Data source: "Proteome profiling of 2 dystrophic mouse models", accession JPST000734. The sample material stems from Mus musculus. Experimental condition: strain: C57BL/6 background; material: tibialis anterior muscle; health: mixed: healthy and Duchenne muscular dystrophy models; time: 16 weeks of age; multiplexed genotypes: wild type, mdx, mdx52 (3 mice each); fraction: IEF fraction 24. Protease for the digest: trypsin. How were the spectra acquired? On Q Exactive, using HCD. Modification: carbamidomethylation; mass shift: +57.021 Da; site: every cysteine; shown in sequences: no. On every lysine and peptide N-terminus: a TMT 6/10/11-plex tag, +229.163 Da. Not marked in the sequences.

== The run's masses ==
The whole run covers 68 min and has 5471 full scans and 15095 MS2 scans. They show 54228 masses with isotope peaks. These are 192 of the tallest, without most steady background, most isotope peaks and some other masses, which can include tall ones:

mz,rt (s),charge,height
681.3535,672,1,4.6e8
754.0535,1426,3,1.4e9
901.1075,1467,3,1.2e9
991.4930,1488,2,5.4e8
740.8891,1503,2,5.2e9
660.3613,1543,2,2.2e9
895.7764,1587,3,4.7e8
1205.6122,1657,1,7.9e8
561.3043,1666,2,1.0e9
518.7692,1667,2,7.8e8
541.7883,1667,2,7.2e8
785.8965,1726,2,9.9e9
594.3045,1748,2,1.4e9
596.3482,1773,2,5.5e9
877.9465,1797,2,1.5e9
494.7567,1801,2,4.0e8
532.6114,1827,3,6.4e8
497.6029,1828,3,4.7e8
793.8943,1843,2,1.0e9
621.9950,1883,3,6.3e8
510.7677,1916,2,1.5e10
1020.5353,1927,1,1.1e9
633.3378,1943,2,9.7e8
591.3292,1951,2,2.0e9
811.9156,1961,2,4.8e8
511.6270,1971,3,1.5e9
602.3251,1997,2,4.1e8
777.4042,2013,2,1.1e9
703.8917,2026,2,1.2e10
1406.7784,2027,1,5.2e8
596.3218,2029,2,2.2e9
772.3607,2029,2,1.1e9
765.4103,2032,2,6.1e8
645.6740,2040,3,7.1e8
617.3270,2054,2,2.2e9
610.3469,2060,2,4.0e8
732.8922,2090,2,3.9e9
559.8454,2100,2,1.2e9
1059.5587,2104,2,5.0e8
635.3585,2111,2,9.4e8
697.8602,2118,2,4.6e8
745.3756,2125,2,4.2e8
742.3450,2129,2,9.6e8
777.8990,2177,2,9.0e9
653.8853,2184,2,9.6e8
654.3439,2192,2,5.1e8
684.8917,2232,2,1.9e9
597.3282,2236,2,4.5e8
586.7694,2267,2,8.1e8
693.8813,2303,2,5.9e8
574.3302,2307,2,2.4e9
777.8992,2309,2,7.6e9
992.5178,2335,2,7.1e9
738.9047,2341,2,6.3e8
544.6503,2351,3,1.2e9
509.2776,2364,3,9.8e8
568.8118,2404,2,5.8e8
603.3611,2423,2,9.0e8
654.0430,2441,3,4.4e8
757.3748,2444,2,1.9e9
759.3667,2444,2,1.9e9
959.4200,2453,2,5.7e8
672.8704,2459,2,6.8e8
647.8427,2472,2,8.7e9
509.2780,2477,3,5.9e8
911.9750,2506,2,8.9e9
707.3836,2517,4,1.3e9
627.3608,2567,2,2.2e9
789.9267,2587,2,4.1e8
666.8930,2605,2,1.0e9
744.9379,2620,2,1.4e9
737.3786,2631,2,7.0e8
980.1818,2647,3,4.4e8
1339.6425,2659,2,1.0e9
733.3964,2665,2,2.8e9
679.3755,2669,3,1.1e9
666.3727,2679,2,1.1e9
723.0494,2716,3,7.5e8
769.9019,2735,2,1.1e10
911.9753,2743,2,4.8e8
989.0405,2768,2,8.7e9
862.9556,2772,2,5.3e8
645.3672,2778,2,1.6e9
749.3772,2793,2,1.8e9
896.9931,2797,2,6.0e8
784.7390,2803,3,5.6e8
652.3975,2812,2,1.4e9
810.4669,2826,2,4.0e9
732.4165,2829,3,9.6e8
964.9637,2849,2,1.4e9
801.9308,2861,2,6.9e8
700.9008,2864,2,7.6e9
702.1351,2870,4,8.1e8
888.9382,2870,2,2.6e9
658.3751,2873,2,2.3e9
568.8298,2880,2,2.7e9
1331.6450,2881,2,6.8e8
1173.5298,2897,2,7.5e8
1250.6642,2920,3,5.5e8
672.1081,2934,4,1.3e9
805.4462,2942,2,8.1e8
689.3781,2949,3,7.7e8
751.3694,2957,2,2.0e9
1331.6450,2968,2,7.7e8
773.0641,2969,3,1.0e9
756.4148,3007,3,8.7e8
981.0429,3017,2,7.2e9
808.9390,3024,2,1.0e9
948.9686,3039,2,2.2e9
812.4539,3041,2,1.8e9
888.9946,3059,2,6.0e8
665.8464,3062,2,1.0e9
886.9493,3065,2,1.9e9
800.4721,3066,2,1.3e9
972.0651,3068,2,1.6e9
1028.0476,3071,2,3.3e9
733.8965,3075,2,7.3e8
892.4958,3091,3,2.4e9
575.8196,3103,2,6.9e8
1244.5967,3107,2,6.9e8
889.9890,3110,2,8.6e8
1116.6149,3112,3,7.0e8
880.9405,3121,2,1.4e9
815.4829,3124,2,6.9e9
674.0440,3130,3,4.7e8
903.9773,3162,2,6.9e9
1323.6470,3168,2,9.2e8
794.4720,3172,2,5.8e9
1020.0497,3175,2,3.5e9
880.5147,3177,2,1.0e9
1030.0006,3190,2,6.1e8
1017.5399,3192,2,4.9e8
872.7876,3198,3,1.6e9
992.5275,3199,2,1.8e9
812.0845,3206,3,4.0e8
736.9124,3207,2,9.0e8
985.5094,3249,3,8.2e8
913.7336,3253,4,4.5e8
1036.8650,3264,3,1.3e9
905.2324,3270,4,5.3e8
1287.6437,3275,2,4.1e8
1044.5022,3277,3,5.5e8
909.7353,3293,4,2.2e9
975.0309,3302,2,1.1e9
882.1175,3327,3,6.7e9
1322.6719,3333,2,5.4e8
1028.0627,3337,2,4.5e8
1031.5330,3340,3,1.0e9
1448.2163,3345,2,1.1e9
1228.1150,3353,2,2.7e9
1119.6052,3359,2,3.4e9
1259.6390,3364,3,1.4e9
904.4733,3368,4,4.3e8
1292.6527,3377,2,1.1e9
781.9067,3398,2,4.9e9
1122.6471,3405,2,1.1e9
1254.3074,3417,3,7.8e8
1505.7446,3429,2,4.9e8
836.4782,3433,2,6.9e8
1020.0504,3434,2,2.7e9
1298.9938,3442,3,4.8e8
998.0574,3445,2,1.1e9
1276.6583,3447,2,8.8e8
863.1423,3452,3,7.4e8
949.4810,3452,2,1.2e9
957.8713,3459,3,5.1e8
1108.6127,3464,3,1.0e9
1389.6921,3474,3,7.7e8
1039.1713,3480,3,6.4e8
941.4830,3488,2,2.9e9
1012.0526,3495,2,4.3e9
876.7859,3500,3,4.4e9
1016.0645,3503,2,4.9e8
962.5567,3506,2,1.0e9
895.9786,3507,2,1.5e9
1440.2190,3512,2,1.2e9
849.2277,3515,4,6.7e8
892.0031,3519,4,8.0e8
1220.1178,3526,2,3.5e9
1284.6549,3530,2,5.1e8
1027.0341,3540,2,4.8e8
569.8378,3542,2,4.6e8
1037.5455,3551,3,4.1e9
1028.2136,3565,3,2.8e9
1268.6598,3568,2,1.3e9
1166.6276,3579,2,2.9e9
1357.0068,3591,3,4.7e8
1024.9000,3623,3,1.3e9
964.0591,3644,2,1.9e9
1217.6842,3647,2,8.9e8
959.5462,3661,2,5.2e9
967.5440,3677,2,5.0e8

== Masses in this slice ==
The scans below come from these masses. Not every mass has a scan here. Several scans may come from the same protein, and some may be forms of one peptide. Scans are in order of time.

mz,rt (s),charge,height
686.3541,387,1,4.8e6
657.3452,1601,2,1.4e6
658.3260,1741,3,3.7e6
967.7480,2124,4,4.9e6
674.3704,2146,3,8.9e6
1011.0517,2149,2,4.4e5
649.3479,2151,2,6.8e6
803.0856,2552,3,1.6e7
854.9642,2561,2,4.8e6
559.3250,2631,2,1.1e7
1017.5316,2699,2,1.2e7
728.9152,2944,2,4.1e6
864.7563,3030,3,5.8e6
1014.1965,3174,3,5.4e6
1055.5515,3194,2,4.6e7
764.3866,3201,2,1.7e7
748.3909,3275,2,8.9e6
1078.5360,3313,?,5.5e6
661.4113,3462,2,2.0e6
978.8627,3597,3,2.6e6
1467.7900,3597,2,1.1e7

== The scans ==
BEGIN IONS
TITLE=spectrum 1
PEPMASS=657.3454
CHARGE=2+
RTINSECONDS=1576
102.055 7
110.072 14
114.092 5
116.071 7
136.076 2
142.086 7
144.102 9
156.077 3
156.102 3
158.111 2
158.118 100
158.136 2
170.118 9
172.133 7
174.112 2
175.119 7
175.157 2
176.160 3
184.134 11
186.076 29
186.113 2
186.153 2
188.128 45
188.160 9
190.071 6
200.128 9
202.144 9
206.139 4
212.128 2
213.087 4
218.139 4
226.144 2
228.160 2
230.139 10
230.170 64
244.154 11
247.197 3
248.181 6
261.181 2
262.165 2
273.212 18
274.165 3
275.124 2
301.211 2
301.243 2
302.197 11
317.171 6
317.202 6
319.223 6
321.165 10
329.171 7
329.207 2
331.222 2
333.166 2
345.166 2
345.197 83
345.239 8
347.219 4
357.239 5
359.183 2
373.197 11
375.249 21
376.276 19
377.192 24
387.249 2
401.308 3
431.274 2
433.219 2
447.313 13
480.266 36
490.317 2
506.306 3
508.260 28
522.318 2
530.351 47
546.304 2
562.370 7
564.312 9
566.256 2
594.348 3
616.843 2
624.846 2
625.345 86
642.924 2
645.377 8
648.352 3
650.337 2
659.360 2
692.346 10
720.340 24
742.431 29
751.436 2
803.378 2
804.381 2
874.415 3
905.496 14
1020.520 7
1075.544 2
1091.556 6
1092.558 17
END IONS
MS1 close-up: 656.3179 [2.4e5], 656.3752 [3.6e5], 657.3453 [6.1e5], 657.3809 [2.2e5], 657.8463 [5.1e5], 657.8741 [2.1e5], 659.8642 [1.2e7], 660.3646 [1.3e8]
Rank 1: DYPDM(+15.99)AK
Confidence: 0.95
From: Sterol carrier protein 2 (Scp2, P32020)
What each peak is: 625.345 prec-CH4SO++, 345.197 b1, 230.170 intact tag, 530.351 y3-CH4SO, 480.266 a2, 742.431 y5-CH4SO, 508.260 b2, 720.340 b4, 376.276 y1, 905.496 y6-CH4SO, 447.313 y2, 692.346 y4-NH3, 645.377 y4-CH4SO, 317.202 a1, 594.348 y3, 874.415 b6-CH4SO, 136.076 imm(Y), 803.378 b5-CH4SO

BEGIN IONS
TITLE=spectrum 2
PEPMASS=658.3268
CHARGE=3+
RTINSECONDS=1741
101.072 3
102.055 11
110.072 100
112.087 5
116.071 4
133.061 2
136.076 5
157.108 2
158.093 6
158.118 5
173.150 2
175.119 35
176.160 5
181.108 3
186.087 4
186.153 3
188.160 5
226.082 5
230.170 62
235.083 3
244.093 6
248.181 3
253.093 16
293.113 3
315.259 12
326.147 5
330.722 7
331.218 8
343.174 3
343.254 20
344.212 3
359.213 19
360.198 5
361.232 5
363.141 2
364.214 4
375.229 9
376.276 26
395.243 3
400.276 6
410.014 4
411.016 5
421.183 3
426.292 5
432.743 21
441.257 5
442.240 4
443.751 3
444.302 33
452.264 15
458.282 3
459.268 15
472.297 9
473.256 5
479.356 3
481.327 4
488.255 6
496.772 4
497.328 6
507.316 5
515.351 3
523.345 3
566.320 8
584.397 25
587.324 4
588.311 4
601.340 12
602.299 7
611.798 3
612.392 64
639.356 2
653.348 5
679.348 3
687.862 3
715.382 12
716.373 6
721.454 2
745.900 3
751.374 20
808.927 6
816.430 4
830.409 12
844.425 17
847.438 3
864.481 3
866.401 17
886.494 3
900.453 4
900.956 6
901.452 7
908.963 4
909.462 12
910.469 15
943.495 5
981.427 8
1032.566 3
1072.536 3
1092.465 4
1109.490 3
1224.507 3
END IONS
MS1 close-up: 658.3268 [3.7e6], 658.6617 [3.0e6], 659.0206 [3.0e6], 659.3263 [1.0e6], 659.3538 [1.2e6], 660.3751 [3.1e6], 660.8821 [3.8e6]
Rank 1: ITPAHDQN(+0.98)DYEVGQR
Confidence: 0.99
From: Valine--tRNA ligase (Vars1, Q9Z1Q9)
What each peak is: 110.072 imm(H), 612.392 b4, 230.170 intact tag, 175.119 y1, 444.302 b2, 584.397 a4, 432.743 b6++, 343.254 b1, 751.374 y6, 866.401 y7, 253.093 HD internal, 459.268 y4, 315.259 a1, 102.055 imm(E), 375.229 b5++, 981.427 y8, 244.093 DQ internal, 488.255 b7-NH3++, 158.093 y1-NH3, 360.198 y3, 136.076 imm(Y), 441.257 y4-H2O, 426.292 b2-H2O, 112.087 imm(R-NH3), 186.087 GQ internal, 1092.465 y9-NH3, 496.772 b7++, 588.311 y5, 442.240 y4-NH3, 611.798 b9++, 343.174 y3-NH3, 523.345 b3-H2O, 1109.490 y9, 1224.507 y10, 421.183 PAHD internal, 864.481 b6, 293.113 YE internal, 101.072 imm(Q), 157.108 y1-H2O

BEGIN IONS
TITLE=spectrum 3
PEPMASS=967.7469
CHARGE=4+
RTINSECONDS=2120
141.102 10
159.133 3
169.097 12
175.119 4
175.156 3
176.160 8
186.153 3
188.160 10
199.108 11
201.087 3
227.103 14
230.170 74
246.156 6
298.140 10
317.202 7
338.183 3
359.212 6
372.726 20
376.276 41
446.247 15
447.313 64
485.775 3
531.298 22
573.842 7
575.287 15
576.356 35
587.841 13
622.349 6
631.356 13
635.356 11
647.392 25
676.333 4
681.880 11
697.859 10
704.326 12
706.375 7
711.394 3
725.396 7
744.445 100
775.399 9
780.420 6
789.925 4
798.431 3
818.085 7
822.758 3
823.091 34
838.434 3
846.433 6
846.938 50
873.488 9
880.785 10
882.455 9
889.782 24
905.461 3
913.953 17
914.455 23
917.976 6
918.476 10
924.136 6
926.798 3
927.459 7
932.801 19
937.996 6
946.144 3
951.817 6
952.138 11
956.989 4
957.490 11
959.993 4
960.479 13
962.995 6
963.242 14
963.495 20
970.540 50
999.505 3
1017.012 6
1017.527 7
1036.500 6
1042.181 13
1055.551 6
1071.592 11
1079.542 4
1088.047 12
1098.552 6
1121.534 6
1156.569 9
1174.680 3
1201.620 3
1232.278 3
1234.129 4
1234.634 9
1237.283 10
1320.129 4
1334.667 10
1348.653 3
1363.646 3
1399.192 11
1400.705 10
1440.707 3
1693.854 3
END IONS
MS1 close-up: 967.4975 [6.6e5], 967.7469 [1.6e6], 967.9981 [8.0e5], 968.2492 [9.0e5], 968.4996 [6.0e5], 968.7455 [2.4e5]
Rank 1: SEEEKLSTSQDAACKDAEETPEPAEAK selected as M+1
Confidence: 0.99
From: Serine/threonine-protein phosphatase 6 regulatory subunit 3 (Ppp6r3, Q922D4)
What each peak is: 744.445 y5, 230.170 intact tag, 447.313 y2, 846.938 b11++, 970.540 y7, 376.276 y1, 576.356 y3, 823.091 b16+++, 647.392 y4, 889.782 b18+++, 531.298 b5++, 963.495 prec-NH3++++ isotope, 372.726 y5++, 932.801 b19+++, 446.247 b2, 575.287 b3, 963.242 prec-NH3++++, 227.103 PE internal, 631.356 b7++, 587.841 b6++, 169.097 PA internal, 1088.047 y16++, 704.326 b4, 1071.592 y8, 199.108 TP internal, 681.880 b8++, 141.102 PA-CO internal, 1400.705 y11, 918.476 b13++ isotope, 298.140 EPA internal, 882.455 b12++, 873.488 y6, 1234.634 b16++ isotope, 317.202 b1, 725.396 b9++, 917.976 b13++, 962.995 prec-H2O++++, 622.349 b7-H2O++, 1017.012 y14++, 780.420 b10-H2O++, 1234.129 b16++, 1079.542 y16-NH3++, 676.333 a4, 1440.707 b20-NH3++, 485.775 y7++, 1174.680 b6, 201.087 AE internal

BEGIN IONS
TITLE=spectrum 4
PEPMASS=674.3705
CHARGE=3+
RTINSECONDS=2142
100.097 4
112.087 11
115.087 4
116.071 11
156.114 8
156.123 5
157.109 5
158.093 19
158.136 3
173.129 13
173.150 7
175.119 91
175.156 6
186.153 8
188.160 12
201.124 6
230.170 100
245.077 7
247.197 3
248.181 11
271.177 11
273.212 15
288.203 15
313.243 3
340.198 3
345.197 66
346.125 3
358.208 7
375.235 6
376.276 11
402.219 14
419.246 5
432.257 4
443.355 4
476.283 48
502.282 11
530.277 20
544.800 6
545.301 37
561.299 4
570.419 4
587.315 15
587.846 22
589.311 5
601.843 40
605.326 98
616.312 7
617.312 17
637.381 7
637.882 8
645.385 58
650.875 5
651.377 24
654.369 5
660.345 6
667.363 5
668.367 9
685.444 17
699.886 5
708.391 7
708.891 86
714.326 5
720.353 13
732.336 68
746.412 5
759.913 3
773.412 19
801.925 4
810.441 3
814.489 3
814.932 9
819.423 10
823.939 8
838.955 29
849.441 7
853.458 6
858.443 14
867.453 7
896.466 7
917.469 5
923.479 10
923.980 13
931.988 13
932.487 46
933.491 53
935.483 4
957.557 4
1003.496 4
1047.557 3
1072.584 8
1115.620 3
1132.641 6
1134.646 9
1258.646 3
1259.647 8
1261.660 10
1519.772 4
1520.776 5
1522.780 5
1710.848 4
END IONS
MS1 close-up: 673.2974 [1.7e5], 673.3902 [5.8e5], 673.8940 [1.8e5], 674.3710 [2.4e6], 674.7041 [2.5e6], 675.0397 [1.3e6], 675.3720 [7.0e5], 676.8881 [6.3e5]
Rank 1: DGQSDKLVDETSIR
Confidence: 0.99
From: Dystonin (Dst, Q91ZU6)
What each peak is: 230.170 intact tag, 605.326 y5, 175.119 y1, 708.891 b9++, 732.336 b5, 345.197 b1, 645.385 y9++, 476.283 y4, 601.843 b7++, 545.301 b6++, 838.955 y13++, 651.377 b8++, 530.277 b3, 158.093 y1-NH3, 773.412 b10++, 617.312 b4, 685.444 DKLV internal, 587.315 y5-H2O, 288.203 y2, 858.443 b12-H2O++, 402.219 b2, 173.129 SI-CO internal, 720.353 y6, 112.087 imm(R-NH3), 502.282 a3, 271.177 y2-NH3, 819.423 y7, 668.367 prec-H2O+++, 814.932 b11-H2O++, 823.939 b11++, 867.453 b12++, 245.077 DE internal, 358.208 y3-NH3, 375.235 y3, 201.124 SI internal, 714.326 b5-H2O, 589.311 a4, 699.886 b9-H2O++, 746.412 y11++, 157.109 y1-H2O, 801.925 y12-NH3++, 570.419 KLV internal, 810.441 y12++, 346.125 DET internal

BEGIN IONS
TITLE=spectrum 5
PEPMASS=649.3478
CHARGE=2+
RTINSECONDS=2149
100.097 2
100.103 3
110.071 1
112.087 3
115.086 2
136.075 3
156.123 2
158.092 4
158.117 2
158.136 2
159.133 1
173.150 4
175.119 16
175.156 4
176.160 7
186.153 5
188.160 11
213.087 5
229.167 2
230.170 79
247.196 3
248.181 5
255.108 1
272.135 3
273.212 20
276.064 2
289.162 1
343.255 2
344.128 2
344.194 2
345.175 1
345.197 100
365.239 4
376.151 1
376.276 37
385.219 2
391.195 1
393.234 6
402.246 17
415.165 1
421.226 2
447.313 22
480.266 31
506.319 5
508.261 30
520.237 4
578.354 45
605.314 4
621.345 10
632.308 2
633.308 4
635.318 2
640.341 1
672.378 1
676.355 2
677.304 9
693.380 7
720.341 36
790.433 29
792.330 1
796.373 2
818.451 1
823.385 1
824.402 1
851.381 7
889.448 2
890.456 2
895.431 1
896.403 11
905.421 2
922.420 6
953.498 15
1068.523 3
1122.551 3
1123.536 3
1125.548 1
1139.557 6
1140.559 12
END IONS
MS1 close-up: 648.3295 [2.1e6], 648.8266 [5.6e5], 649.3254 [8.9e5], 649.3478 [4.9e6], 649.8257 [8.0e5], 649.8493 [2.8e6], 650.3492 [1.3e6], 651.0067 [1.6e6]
Against scan 1, this peptide measures about 16.00 Da lighter. The peaks in common include scan 1's b1, b2, b4, y1 and y2. Moved by the same mass: scan 1's y3 to 578.354.
Rank 1: DYPDMAK
Confidence: 0.99
From: Sterol carrier protein 2 (Scp2, P32020)
What each peak is: 345.197 b1, 230.170 intact tag, 578.354 y3, 376.276 y1, 720.341 b4, 480.266 a2, 508.261 b2, 790.433 y5, 447.313 y2, 953.498 y6, 693.380 y4, 851.381 b5, 922.420 b6, 213.087 PD internal, 605.314 b3, 136.075 imm(Y), 676.355 y4-NH3, 344.128 PDM internal, 376.151 YPD internal, 823.385 a5, 415.165 PDMA internal, 640.341 prec-H2O++

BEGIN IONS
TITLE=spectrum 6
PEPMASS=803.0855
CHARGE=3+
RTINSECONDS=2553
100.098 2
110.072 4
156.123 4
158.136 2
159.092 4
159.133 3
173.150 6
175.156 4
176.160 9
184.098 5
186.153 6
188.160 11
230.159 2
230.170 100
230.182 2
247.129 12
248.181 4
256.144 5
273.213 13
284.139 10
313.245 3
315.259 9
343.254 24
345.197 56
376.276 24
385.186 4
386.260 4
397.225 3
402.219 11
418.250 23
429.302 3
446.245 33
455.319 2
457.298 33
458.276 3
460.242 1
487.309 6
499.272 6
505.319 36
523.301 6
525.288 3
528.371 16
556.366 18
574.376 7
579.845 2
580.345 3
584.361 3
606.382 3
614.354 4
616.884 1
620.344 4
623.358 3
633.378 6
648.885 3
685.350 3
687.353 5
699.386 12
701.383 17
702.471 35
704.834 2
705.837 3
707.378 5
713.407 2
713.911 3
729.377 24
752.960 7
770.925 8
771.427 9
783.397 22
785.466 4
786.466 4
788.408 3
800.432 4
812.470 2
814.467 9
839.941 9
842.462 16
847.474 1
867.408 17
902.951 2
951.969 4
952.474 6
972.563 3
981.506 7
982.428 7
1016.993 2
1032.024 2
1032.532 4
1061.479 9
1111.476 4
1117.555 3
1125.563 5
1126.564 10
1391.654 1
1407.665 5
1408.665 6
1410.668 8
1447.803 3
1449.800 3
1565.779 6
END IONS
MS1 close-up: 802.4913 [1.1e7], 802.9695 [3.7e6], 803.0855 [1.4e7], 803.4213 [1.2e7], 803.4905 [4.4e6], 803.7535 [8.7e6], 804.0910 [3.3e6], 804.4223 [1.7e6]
Rank 1: DTPWLPKEDCSDEK
Confidence: 0.99
From: Protein-arginine deiminase type-2 (Padi2, Q08642)
What each peak is: 230.170 intact tag, 345.197 b1, 505.319 y2, 446.245 b2, 729.377 b4, 376.276 y1, 418.250 a2, 783.397 y9++, 701.383 a4, 867.408 y5, 842.462 b5, 699.386 PKED internal, 814.467 a5, 771.427 b9++ isotope, 839.941 y10++, 770.925 b9++, 981.506 y12++, 982.428 y6, 487.309 y2-H2O, 1565.779 y9, 952.474 b12++ isotope, 707.378 y4, 159.092 imm(W), 951.969 b12++, 385.186 TPW internal, 620.344 y3, 1111.476 y7, 584.361 PKE internal, 713.911 b8++ isotope, 525.288 b3-H2O, 648.885 b7++, 397.225 PWL internal, 713.407 b8++, 1032.024 y13++

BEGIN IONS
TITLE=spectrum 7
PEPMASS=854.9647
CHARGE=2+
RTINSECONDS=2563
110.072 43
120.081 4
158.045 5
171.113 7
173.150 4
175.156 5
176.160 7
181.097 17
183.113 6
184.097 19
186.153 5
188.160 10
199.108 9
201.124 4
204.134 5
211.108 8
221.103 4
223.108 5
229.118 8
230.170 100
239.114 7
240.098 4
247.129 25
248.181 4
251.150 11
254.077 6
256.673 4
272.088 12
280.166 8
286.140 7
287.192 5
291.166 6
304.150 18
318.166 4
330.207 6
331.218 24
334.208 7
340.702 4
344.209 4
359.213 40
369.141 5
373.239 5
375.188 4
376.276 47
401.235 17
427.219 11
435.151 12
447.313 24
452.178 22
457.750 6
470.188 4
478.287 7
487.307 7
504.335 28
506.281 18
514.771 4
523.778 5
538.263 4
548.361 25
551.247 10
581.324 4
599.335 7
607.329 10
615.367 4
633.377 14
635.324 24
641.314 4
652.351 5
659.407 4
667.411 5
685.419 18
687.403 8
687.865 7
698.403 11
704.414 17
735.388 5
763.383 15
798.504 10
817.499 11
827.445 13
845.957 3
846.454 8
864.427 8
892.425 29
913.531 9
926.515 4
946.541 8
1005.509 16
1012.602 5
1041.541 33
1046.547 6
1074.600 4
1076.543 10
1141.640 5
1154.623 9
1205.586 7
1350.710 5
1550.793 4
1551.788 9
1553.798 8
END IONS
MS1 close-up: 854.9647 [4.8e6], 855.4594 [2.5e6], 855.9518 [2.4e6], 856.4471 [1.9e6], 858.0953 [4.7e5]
Rank 1: EFEQELAEQK
Confidence: 0.99
From: Nesprin-1 (Syne1, Q6ZWR6)
What each peak is: 230.170 intact tag, 376.276 y1, 359.213 b1, 892.425 b5, 504.335 y2, 635.324 b3, 331.218 a1, 506.281 b2, 704.414 y4, 1005.509 b6, 763.383 b4, 633.377 y3, 817.499 y5, 1076.543 b7, 607.329 a3, 846.454 prec-NH3++, 864.427 a5, 946.541 y6, 1205.586 b8, 487.307 y2-NH3, 478.287 a2, 735.388 a4, 1350.710 y9, 1074.600 y7, 615.367 y3-H2O, 120.081 imm(F), 845.957 prec-H2O++

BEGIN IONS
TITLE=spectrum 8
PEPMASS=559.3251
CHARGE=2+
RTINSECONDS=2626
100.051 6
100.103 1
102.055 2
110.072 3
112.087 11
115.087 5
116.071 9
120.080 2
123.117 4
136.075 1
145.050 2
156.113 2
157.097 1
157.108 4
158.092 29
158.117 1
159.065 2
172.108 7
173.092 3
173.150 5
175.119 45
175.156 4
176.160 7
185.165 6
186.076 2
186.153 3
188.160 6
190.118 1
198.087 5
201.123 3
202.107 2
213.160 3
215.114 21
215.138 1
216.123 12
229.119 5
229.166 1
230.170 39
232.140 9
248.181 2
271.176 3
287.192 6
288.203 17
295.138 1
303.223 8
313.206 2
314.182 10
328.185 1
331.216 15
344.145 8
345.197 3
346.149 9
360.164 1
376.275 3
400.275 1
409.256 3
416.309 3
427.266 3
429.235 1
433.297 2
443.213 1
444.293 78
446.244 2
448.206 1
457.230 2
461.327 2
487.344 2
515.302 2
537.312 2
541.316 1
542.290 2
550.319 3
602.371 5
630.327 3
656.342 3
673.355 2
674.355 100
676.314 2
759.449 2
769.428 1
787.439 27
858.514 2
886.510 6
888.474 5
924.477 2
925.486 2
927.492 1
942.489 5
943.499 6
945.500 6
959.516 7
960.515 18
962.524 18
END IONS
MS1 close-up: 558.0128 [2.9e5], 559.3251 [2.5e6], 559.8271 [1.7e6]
Rank 1: TLDDIVGR
Confidence: 0.75
Close rivals: TDLDIVGR, 0.20
From: Dystonin (Dst, Q91ZU6), if the peptide is right
What each peak is (first sequence): 674.355 b4, 175.119 y1, 230.170 intact tag, 158.092 y1-NH3, 787.439 b5, 215.114 y2-NH3, 331.216 b1, 112.087 imm(R-NH3), 314.182 y3-NH3, 232.140 y2, 303.223 a1, 344.145 LDD internal, 185.165 IV-CO internal, 886.510 b6, 229.119 LD internal, 157.108 y1-H2O, 656.342 b4-H2O, 213.160 IV internal, 201.123 LD-CO internal, 416.309 a2, 427.266 y4-NH3, 550.319 prec-H2O++, 542.290 y5-NH3, 759.449 a5, 858.514 a6, 457.230 LDDI internal, 541.316 b3-H2O, 443.213 DDIV internal, 769.428 b5-H2O, 157.097 VG internal, 328.185 DIV internal

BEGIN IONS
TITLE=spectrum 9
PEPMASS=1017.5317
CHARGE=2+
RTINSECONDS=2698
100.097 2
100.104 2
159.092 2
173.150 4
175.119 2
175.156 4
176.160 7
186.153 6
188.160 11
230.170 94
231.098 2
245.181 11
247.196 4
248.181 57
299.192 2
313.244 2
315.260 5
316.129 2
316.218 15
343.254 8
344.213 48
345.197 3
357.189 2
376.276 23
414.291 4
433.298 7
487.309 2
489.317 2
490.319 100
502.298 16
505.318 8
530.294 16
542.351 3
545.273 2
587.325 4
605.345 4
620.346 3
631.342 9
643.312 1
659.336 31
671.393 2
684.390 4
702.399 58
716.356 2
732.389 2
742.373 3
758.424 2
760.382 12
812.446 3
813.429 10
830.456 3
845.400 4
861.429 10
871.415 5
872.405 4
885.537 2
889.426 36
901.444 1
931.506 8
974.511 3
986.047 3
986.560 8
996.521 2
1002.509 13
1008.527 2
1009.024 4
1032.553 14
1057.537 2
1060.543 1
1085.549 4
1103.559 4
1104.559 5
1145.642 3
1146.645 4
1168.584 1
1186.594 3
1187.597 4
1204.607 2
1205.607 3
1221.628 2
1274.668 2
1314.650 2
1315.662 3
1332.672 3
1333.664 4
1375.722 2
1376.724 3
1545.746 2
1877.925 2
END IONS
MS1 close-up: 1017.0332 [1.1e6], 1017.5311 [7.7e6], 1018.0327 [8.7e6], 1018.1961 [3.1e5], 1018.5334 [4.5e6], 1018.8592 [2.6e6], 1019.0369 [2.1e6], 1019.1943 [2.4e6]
Rank 1: NWETEITTQPDGGK
Confidence: 0.99
From: Tetranectin (Clec3b, P43025)
What each peak is: 490.319 y3, 230.170 intact tag, 702.399 y5, 344.213 b1, 889.426 b5, 659.336 b3, 376.276 y1, 502.298 a2, 530.294 b2, 316.218 a1, 1032.553 y8, 1002.509 b6, 760.382 b4, 813.429 y6-NH3, 861.429 a5, 631.342 a3, 931.506 y7, 433.298 y2, 871.415 b5-H2O, 1104.559 b7 isotope, 1103.559 b7, 1187.597 b8-H2O isotope, 605.345 y4, 1085.549 b7-H2O, 684.390 y5-H2O, 1009.024 prec-NH3++, 872.405 b5-NH3, 1333.664 b9 isotope, 1146.645 y9 isotope, 812.446 y6-H2O, 1186.594 b8-H2O, 1315.662 b9-H2O isotope, 1145.642 y9, 1332.672 b9, 830.456 y6, 742.373 b4-H2O, 974.511 a6, 1376.724 y11 isotope, 1205.607 b8 isotope, 732.389 a4, 1375.722 y11, 1314.650 b9-H2O, 1204.607 b8, 1274.668 y10, 1008.527 prec-H2O++, 316.129 WE internal, 159.092 imm(W), 231.098 ET internal

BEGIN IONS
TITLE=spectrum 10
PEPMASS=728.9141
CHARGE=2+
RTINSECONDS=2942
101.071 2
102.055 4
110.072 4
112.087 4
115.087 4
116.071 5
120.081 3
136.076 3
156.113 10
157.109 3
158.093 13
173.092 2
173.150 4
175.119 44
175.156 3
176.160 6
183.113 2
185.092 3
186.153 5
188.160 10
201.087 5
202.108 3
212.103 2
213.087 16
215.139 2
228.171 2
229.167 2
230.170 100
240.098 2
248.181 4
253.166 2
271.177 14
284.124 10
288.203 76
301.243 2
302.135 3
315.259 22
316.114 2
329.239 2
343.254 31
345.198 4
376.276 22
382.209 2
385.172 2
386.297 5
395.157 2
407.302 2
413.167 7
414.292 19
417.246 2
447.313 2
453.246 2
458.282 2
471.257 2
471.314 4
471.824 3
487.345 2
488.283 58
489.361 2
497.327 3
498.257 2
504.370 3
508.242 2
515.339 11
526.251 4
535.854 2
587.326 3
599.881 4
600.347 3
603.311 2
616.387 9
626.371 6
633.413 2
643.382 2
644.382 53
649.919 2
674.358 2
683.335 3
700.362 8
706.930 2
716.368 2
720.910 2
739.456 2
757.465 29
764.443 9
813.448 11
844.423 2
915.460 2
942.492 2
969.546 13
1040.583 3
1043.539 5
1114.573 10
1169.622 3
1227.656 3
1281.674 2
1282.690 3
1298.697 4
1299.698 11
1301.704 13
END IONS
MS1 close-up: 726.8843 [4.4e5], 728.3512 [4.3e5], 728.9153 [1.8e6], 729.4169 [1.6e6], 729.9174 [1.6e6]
Rank 1: LATELPDAELR
Confidence: 0.99
From: Cullin-5 (Cul5, Q9D5V5)
What each peak is: 230.170 intact tag, 288.203 y2, 488.283 y4, 644.382 b4, 175.119 y1, 343.254 b1, 757.465 b5, 315.259 a1, 414.292 b2, 213.087 PD internal, 271.177 y2-NH3, 158.093 y1-NH3, 969.546 b7, 515.339 b3, 813.448 y7, 284.124 PDA internal, 1114.573 y10, 616.387 a4, 700.362 y6, 413.167 PDAE internal, 626.371 b4-H2O, 1043.539 y9, 386.297 a2, 201.087 AE internal, 102.055 imm(E), 112.087 imm(R-NH3), 526.251 PDAEL internal, 683.335 y6-NH3, 1169.622 b9, 157.109 y1-H2O, 1040.583 b8, 497.327 b3-H2O, 302.135 ATE internal, 185.092 PD-CO internal, 471.257 y4-NH3, 942.492 y8, 487.345 a3, 417.246 y3, 173.092 AT internal, 316.114 DAE internal, 739.456 b5-H2O, 603.311 y5

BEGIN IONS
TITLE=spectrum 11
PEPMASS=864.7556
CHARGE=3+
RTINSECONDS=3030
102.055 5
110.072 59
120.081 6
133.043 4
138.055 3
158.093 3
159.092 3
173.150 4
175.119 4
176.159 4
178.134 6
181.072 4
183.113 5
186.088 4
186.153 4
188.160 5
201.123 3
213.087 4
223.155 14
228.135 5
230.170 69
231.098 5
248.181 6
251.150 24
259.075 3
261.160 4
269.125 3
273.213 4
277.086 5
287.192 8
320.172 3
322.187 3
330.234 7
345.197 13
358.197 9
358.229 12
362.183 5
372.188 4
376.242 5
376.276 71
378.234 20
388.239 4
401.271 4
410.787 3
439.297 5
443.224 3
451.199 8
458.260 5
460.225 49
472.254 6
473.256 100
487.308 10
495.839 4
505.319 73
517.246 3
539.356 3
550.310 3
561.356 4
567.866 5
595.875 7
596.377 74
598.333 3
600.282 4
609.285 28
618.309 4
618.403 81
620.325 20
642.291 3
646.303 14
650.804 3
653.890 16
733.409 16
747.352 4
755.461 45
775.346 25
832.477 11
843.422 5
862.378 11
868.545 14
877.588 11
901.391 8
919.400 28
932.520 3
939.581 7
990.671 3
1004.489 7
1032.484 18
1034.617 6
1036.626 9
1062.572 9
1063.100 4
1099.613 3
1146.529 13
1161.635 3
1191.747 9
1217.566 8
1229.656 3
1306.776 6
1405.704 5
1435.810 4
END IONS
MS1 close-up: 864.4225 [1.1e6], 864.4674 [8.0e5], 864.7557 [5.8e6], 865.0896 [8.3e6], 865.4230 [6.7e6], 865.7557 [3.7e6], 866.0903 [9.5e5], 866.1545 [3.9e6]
Rank 1: DDWESGLNAM(+15.99)ECALHLEK
Confidence: 0.99
From: Ferritin heavy chain (Fth1, P09528)
What each peak is: 618.403 y3, 505.319 y2, 376.276 y1, 230.170 intact tag, 110.072 imm(H), 460.225 b2, 755.461 y4, 919.400 b6, 775.346 b4, 251.150 LH internal, 378.234 y4++, 1032.484 b7, 646.303 b3, 223.155 LH-CO internal, 868.545 y5, 1146.529 b8, 345.197 b1, 862.378 b5, 487.308 y2-H2O, 901.391 b6-H2O, 1217.566 b9, 1004.489 a7, 939.581 y6, 843.422 prec-CH4SO+++, 277.086 M(+15.99)E internal, 102.055 imm(E), 228.135 LN internal, 133.043 imm(C(cam)), 372.188 SGLN internal, 186.088 NA internal, 618.309 a3, 747.352 a4, 159.092 imm(W), 1099.613 y7, 550.310 y7++, 322.187 ALH internal, 259.075 M(+15.99)E-H2O internal, 158.093 NA-CO internal

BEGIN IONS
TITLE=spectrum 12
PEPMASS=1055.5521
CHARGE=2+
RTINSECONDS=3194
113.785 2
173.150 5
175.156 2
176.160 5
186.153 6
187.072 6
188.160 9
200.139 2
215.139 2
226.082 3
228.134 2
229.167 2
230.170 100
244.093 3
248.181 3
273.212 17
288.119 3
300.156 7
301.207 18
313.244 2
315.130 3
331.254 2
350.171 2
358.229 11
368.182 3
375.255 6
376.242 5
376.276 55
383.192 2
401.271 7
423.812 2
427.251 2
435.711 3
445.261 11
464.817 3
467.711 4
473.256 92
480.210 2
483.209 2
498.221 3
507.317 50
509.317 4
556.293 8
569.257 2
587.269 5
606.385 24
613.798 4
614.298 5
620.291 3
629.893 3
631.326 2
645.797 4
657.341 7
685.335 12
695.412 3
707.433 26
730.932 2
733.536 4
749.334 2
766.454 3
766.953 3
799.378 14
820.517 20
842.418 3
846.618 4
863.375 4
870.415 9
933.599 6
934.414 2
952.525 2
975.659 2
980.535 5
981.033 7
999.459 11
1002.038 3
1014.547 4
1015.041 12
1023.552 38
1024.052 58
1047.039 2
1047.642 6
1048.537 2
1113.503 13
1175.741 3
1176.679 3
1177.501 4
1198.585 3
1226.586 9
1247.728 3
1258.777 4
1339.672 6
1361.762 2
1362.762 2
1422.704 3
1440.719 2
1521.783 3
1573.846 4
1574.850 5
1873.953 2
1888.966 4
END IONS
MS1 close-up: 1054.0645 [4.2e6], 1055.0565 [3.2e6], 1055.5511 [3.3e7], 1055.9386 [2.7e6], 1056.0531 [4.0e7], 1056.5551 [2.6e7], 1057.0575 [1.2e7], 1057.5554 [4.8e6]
Rank 1: AGDM(+15.99)ENAENILTVMK
Confidence: 0.99
From: Leucine-rich PPR motif-containing protein, mitochondrial (Lrpprc, Q6PB66)
What each peak is: 230.170 intact tag, 473.256 b3, 1024.052 prec-CH4SO++ isotope, 376.276 y1, 507.317 y2, 1023.552 prec-CH4SO++, 707.433 y4, 606.385 y3, 820.517 y5, 301.207 b1, 273.212 a1, 799.378 b6-CH4SO, 1113.503 b9-CH4SO, 685.335 b5-CH4SO, 445.261 a3, 999.459 b8-CH4SO, 358.229 b2, 870.415 b7-CH4SO, 1226.586 b10-CH4SO, 556.293 b4-CH4SO, 933.599 y6, 1339.672 b11-CH4SO, 1047.642 y7, 1574.850 y12-CH4SO isotope, 863.375 b6, 1573.846 y12-CH4SO, 1177.501 b9, 1247.728 y9, 315.130 ENA internal, 1176.679 y8, 226.082 EN-H2O internal, 620.291 b4, 244.093 EN internal, 1362.762 y10 isotope, 1440.719 b12-CH4SO, 1361.762 y10, 749.334 b5, 200.139 NI-CO internal, 228.134 NI internal, 1047.039 prec-NH3++, 215.139 LT internal, 934.414 b7

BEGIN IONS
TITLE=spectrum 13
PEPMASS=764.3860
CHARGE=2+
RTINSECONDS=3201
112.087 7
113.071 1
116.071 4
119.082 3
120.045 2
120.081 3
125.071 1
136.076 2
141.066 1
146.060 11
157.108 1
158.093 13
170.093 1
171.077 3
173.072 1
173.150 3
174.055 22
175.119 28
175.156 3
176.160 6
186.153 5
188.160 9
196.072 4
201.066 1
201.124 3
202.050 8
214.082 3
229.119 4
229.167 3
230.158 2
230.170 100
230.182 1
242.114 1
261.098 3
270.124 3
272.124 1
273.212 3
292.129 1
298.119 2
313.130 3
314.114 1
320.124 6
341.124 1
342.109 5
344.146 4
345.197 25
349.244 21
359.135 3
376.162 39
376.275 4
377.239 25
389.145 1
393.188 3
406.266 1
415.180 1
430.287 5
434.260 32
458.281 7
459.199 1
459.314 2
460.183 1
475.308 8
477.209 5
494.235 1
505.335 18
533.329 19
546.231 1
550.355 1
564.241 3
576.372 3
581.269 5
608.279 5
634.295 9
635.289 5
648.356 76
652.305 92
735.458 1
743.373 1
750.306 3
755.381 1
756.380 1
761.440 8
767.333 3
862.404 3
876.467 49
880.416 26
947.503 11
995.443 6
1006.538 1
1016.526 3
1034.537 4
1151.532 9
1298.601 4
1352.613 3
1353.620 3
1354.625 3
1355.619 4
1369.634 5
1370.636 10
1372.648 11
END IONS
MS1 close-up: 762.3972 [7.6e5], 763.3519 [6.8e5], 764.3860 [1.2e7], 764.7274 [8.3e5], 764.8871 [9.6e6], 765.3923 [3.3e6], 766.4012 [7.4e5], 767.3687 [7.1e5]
Rank 1: FGVDLDASTW(+31.99)R
Confidence: 0.90
From: Trifunctional purine biosynthetic protein adenosine-3 (Gart, Q64737)
What each peak is: 230.170 intact tag, 652.305 y5, 648.356 b4, 876.467 b6, 376.162 y2-NH3, 434.260 b2, 175.119 y1, 880.416 y7, 377.239 b1, 349.244 a1, 533.329 b3, 505.335 a3, 158.093 y1-NH3, 947.503 b7, 634.295 y5-H2O, 1151.532 y10, 761.440 b5, 112.087 imm(R-NH3), 320.124 TW(+31.99) internal, 995.443 y8, 477.209 y3-NH3, 581.269 y4, 229.119 DL internal, 1034.537 b8, 344.146 DLD internal, 750.306 y6-NH3, 767.333 y6, 120.081 imm(F), 1016.526 b8-H2O, 393.188 y2, 201.124 DL-CO internal, 862.404 y7-H2O, 564.241 y4-NH3, 406.266 a2, 494.235 y3, 1006.538 a8, 415.180 DLDA internal, 272.124 GVD internal, 755.381 prec-H2O++, 157.108 y1-H2O, 292.129 TW(+31.99)-CO internal

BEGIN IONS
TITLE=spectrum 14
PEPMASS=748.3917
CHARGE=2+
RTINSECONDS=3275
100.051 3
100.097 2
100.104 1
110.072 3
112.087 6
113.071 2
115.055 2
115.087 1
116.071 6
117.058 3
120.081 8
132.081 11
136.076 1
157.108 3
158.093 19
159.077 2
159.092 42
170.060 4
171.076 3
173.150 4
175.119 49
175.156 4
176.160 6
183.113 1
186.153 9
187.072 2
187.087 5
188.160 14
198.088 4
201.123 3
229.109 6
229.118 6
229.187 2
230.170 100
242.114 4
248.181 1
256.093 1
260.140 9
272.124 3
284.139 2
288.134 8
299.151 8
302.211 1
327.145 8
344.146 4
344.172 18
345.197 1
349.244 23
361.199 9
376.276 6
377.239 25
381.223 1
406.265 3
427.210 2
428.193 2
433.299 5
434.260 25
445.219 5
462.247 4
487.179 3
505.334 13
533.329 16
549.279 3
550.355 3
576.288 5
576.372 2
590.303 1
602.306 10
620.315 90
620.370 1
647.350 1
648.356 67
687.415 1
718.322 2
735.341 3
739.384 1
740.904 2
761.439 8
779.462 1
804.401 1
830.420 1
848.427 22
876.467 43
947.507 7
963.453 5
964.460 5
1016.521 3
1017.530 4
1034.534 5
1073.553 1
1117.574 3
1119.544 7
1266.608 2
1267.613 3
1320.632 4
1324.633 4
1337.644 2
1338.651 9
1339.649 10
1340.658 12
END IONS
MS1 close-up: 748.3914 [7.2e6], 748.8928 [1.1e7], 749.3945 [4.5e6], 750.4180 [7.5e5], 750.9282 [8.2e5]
Relative to scan 13, this peptide measures about 31.99 Da lighter. Recurring here: scan 13's b2, b3, b4, b5, b6, b7, b8 and y1. Shifted by that mass: that scan's y2 to 361.199, y3 to 462.247, y4 to 549.279, y5 to 620.315, y6 to 735.341.
Rank 1: FGVDLDASTWR
Confidence: 0.99
From: Trifunctional purine biosynthetic protein adenosine-3 (Gart, Q64737)
What each peak is: 230.170 intact tag, 620.315 y5, 648.356 b4, 175.119 y1, 876.467 b6, 159.092 imm(W), 434.260 b2, 377.239 b1, 349.244 a1, 848.427 y7, 158.093 y1-NH3, 344.172 y2-NH3, 533.329 b3, 505.334 a3, 602.306 y5-H2O, 361.199 y2, 260.140 TW-CO internal, 288.134 TW internal, 120.081 imm(F), 761.439 b5, 947.507 b7, 1119.544 y10, 229.118 DL internal, 112.087 imm(R-NH3), 964.460 y8 isotope, 1034.534 b8, 445.219 y3-NH3, 963.453 y8, 462.247 y3, 344.146 DLD internal, 735.341 y6, 201.123 DL-CO internal, 549.279 y4, 157.108 y1-H2O, 272.124 GVD internal, 406.265 a2, 1016.521 b8-H2O, 1117.574 b9-H2O, 187.072 DA internal, 718.322 y6-NH3, 159.077 AS internal, 739.384 prec-H2O++, 830.420 y7-H2O

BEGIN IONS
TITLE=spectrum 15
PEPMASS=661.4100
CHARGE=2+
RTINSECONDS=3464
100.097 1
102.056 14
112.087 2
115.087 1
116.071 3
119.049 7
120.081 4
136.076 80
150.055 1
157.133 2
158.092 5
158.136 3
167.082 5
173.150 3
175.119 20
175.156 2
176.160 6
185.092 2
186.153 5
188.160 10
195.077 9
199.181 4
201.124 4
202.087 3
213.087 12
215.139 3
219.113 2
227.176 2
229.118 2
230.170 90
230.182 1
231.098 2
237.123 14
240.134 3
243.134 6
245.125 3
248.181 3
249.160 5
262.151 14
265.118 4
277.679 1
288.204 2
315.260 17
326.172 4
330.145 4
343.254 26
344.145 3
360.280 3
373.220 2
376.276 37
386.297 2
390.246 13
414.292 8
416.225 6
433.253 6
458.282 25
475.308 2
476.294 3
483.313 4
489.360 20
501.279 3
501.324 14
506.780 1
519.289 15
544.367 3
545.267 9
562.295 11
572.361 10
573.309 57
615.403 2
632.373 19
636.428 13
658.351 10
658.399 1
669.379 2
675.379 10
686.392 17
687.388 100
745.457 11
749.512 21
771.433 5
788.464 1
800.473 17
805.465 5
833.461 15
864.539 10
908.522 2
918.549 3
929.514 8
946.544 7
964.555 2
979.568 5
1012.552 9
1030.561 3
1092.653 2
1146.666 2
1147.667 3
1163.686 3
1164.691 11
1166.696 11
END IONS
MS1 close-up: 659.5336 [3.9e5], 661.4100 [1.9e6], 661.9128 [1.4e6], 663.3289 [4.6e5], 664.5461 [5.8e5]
Rank 1: LDDLFLK
Confidence: 0.99
From: Leucine-rich PPR motif-containing protein, mitochondrial (Lrpprc, Q6PB66)
What each peak is: 230.170 intact tag, 573.309 b3, 376.276 y1, 343.254 b1, 458.282 b2, 749.512 y4, 489.360 y2, 315.260 a1, 686.392 b4, 833.461 b5, 636.428 y3, 864.539 y5, 946.544 b6, 979.568 y6, 805.465 a5, 120.081 imm(F), 918.549 a6, 344.145 DDL internal, 658.399 a4

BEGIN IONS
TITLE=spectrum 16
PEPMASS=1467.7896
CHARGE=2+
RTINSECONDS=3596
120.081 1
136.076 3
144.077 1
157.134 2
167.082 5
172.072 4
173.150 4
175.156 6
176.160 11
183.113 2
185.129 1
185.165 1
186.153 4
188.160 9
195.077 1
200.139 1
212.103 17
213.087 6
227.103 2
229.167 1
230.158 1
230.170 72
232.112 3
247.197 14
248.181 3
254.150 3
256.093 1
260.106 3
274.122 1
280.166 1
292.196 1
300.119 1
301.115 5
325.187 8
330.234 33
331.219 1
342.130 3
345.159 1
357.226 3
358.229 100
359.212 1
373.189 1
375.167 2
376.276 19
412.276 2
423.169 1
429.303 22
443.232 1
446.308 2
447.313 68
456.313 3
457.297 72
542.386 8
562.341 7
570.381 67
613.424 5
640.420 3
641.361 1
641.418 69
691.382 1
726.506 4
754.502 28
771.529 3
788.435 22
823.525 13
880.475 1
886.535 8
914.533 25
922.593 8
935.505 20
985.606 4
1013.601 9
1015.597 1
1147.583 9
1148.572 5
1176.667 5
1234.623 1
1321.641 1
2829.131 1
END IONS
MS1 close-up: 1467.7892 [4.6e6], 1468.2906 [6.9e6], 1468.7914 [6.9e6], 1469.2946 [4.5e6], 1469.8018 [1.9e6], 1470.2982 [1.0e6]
Rank 1: QVLALCVYPNLLSSPDFPEDAK
Confidence: 0.99
From: Alanine aminotransferase 1 (Gpt, Q8QZR5)
What each peak is: 358.229 b1, 457.297 b2, 230.170 intact tag, 641.418 b4, 447.313 y2, 570.381 b3, 330.234 a1, 754.502 b5, 914.533 b6, 429.303 a2, 788.435 y5, 935.505 y6, 376.276 y1, 212.103 PN internal, 1147.583 y8, 1013.601 b7, 886.535 a6, 325.187 PNL internal, 542.386 a3, 562.341 y3, 213.087 PD internal, 1176.667 b8, 613.424 a4, 985.606 a7, 726.506 a5, 342.130 PED internal, 136.076 imm(Y), 260.106 CV internal, 232.112 CV-CO internal, 157.134 LA-CO internal, 227.103 PE internal, 375.167 YPN internal, 274.122 LC internal, 1234.623 y9, 345.159 ALC internal, 423.169 CVY internal, 300.119 SPD internal, 373.189 LCV internal, 185.129 LA internal, 120.081 imm(F), 1321.641 y10, 691.382 y4

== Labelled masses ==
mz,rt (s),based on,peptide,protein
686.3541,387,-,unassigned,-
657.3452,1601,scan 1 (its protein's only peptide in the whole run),DYPDM(+15.99)AK,Scp2 (rests on one peptide)
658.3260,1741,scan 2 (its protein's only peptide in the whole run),ITPAHDQN(+0.98)DYEVGQR,Vars1 (rests on one peptide)
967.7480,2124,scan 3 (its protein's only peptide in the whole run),SEEEKLSTSQDAACKDAEETPEPAEAK selected as M+1,Ppp6r3 (rests on one peptide)
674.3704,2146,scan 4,DGQSDKLVDETSIR,Dst
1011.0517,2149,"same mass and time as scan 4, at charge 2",DGQSDKLVDETSIR,Dst
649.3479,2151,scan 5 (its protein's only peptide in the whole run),DYPDMAK,Scp2 (rests on one peptide)
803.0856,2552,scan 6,DTPWLPKEDCSDEK,Padi2
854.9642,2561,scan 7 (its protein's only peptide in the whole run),EFEQELAEQK,Syne1 (rests on one peptide)
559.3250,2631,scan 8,TLDDIVGR (uncertain),"Dst, if the peptide is right"
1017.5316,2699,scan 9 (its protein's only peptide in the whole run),NWETEITTQPDGGK,Clec3b (rests on one peptide)
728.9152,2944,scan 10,LATELPDAELR,Cul5
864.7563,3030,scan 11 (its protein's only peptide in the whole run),DDWESGLNAM(+15.99)ECALHLEK,Fth1 (rests on one peptide)
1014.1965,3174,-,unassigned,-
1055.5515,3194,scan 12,AGDM(+15.99)ENAENILTVMK,Lrpprc
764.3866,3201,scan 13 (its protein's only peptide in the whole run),FGVDLDASTW(+31.99)R,Gart (rests on one peptide)
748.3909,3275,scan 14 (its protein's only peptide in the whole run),FGVDLDASTWR,Gart (rests on one peptide)
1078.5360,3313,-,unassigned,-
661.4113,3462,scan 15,LDDLFLK,Lrpprc
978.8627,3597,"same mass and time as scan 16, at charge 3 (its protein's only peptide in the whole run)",QVLALCVYPNLLSSPDFPEDAK,Gpt (rests on one peptide)
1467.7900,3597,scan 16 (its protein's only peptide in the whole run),QVLALCVYPNLLSSPDFPEDAK,Gpt (rests on one peptide)

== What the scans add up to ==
- Scans 12 and 15: 2 peptides of Leucine-rich PPR motif-containing protein, mitochondrial (Lrpprc, Q6PB66). These scans cover residues 244-258 and 1349-1355 of its 1392 residues.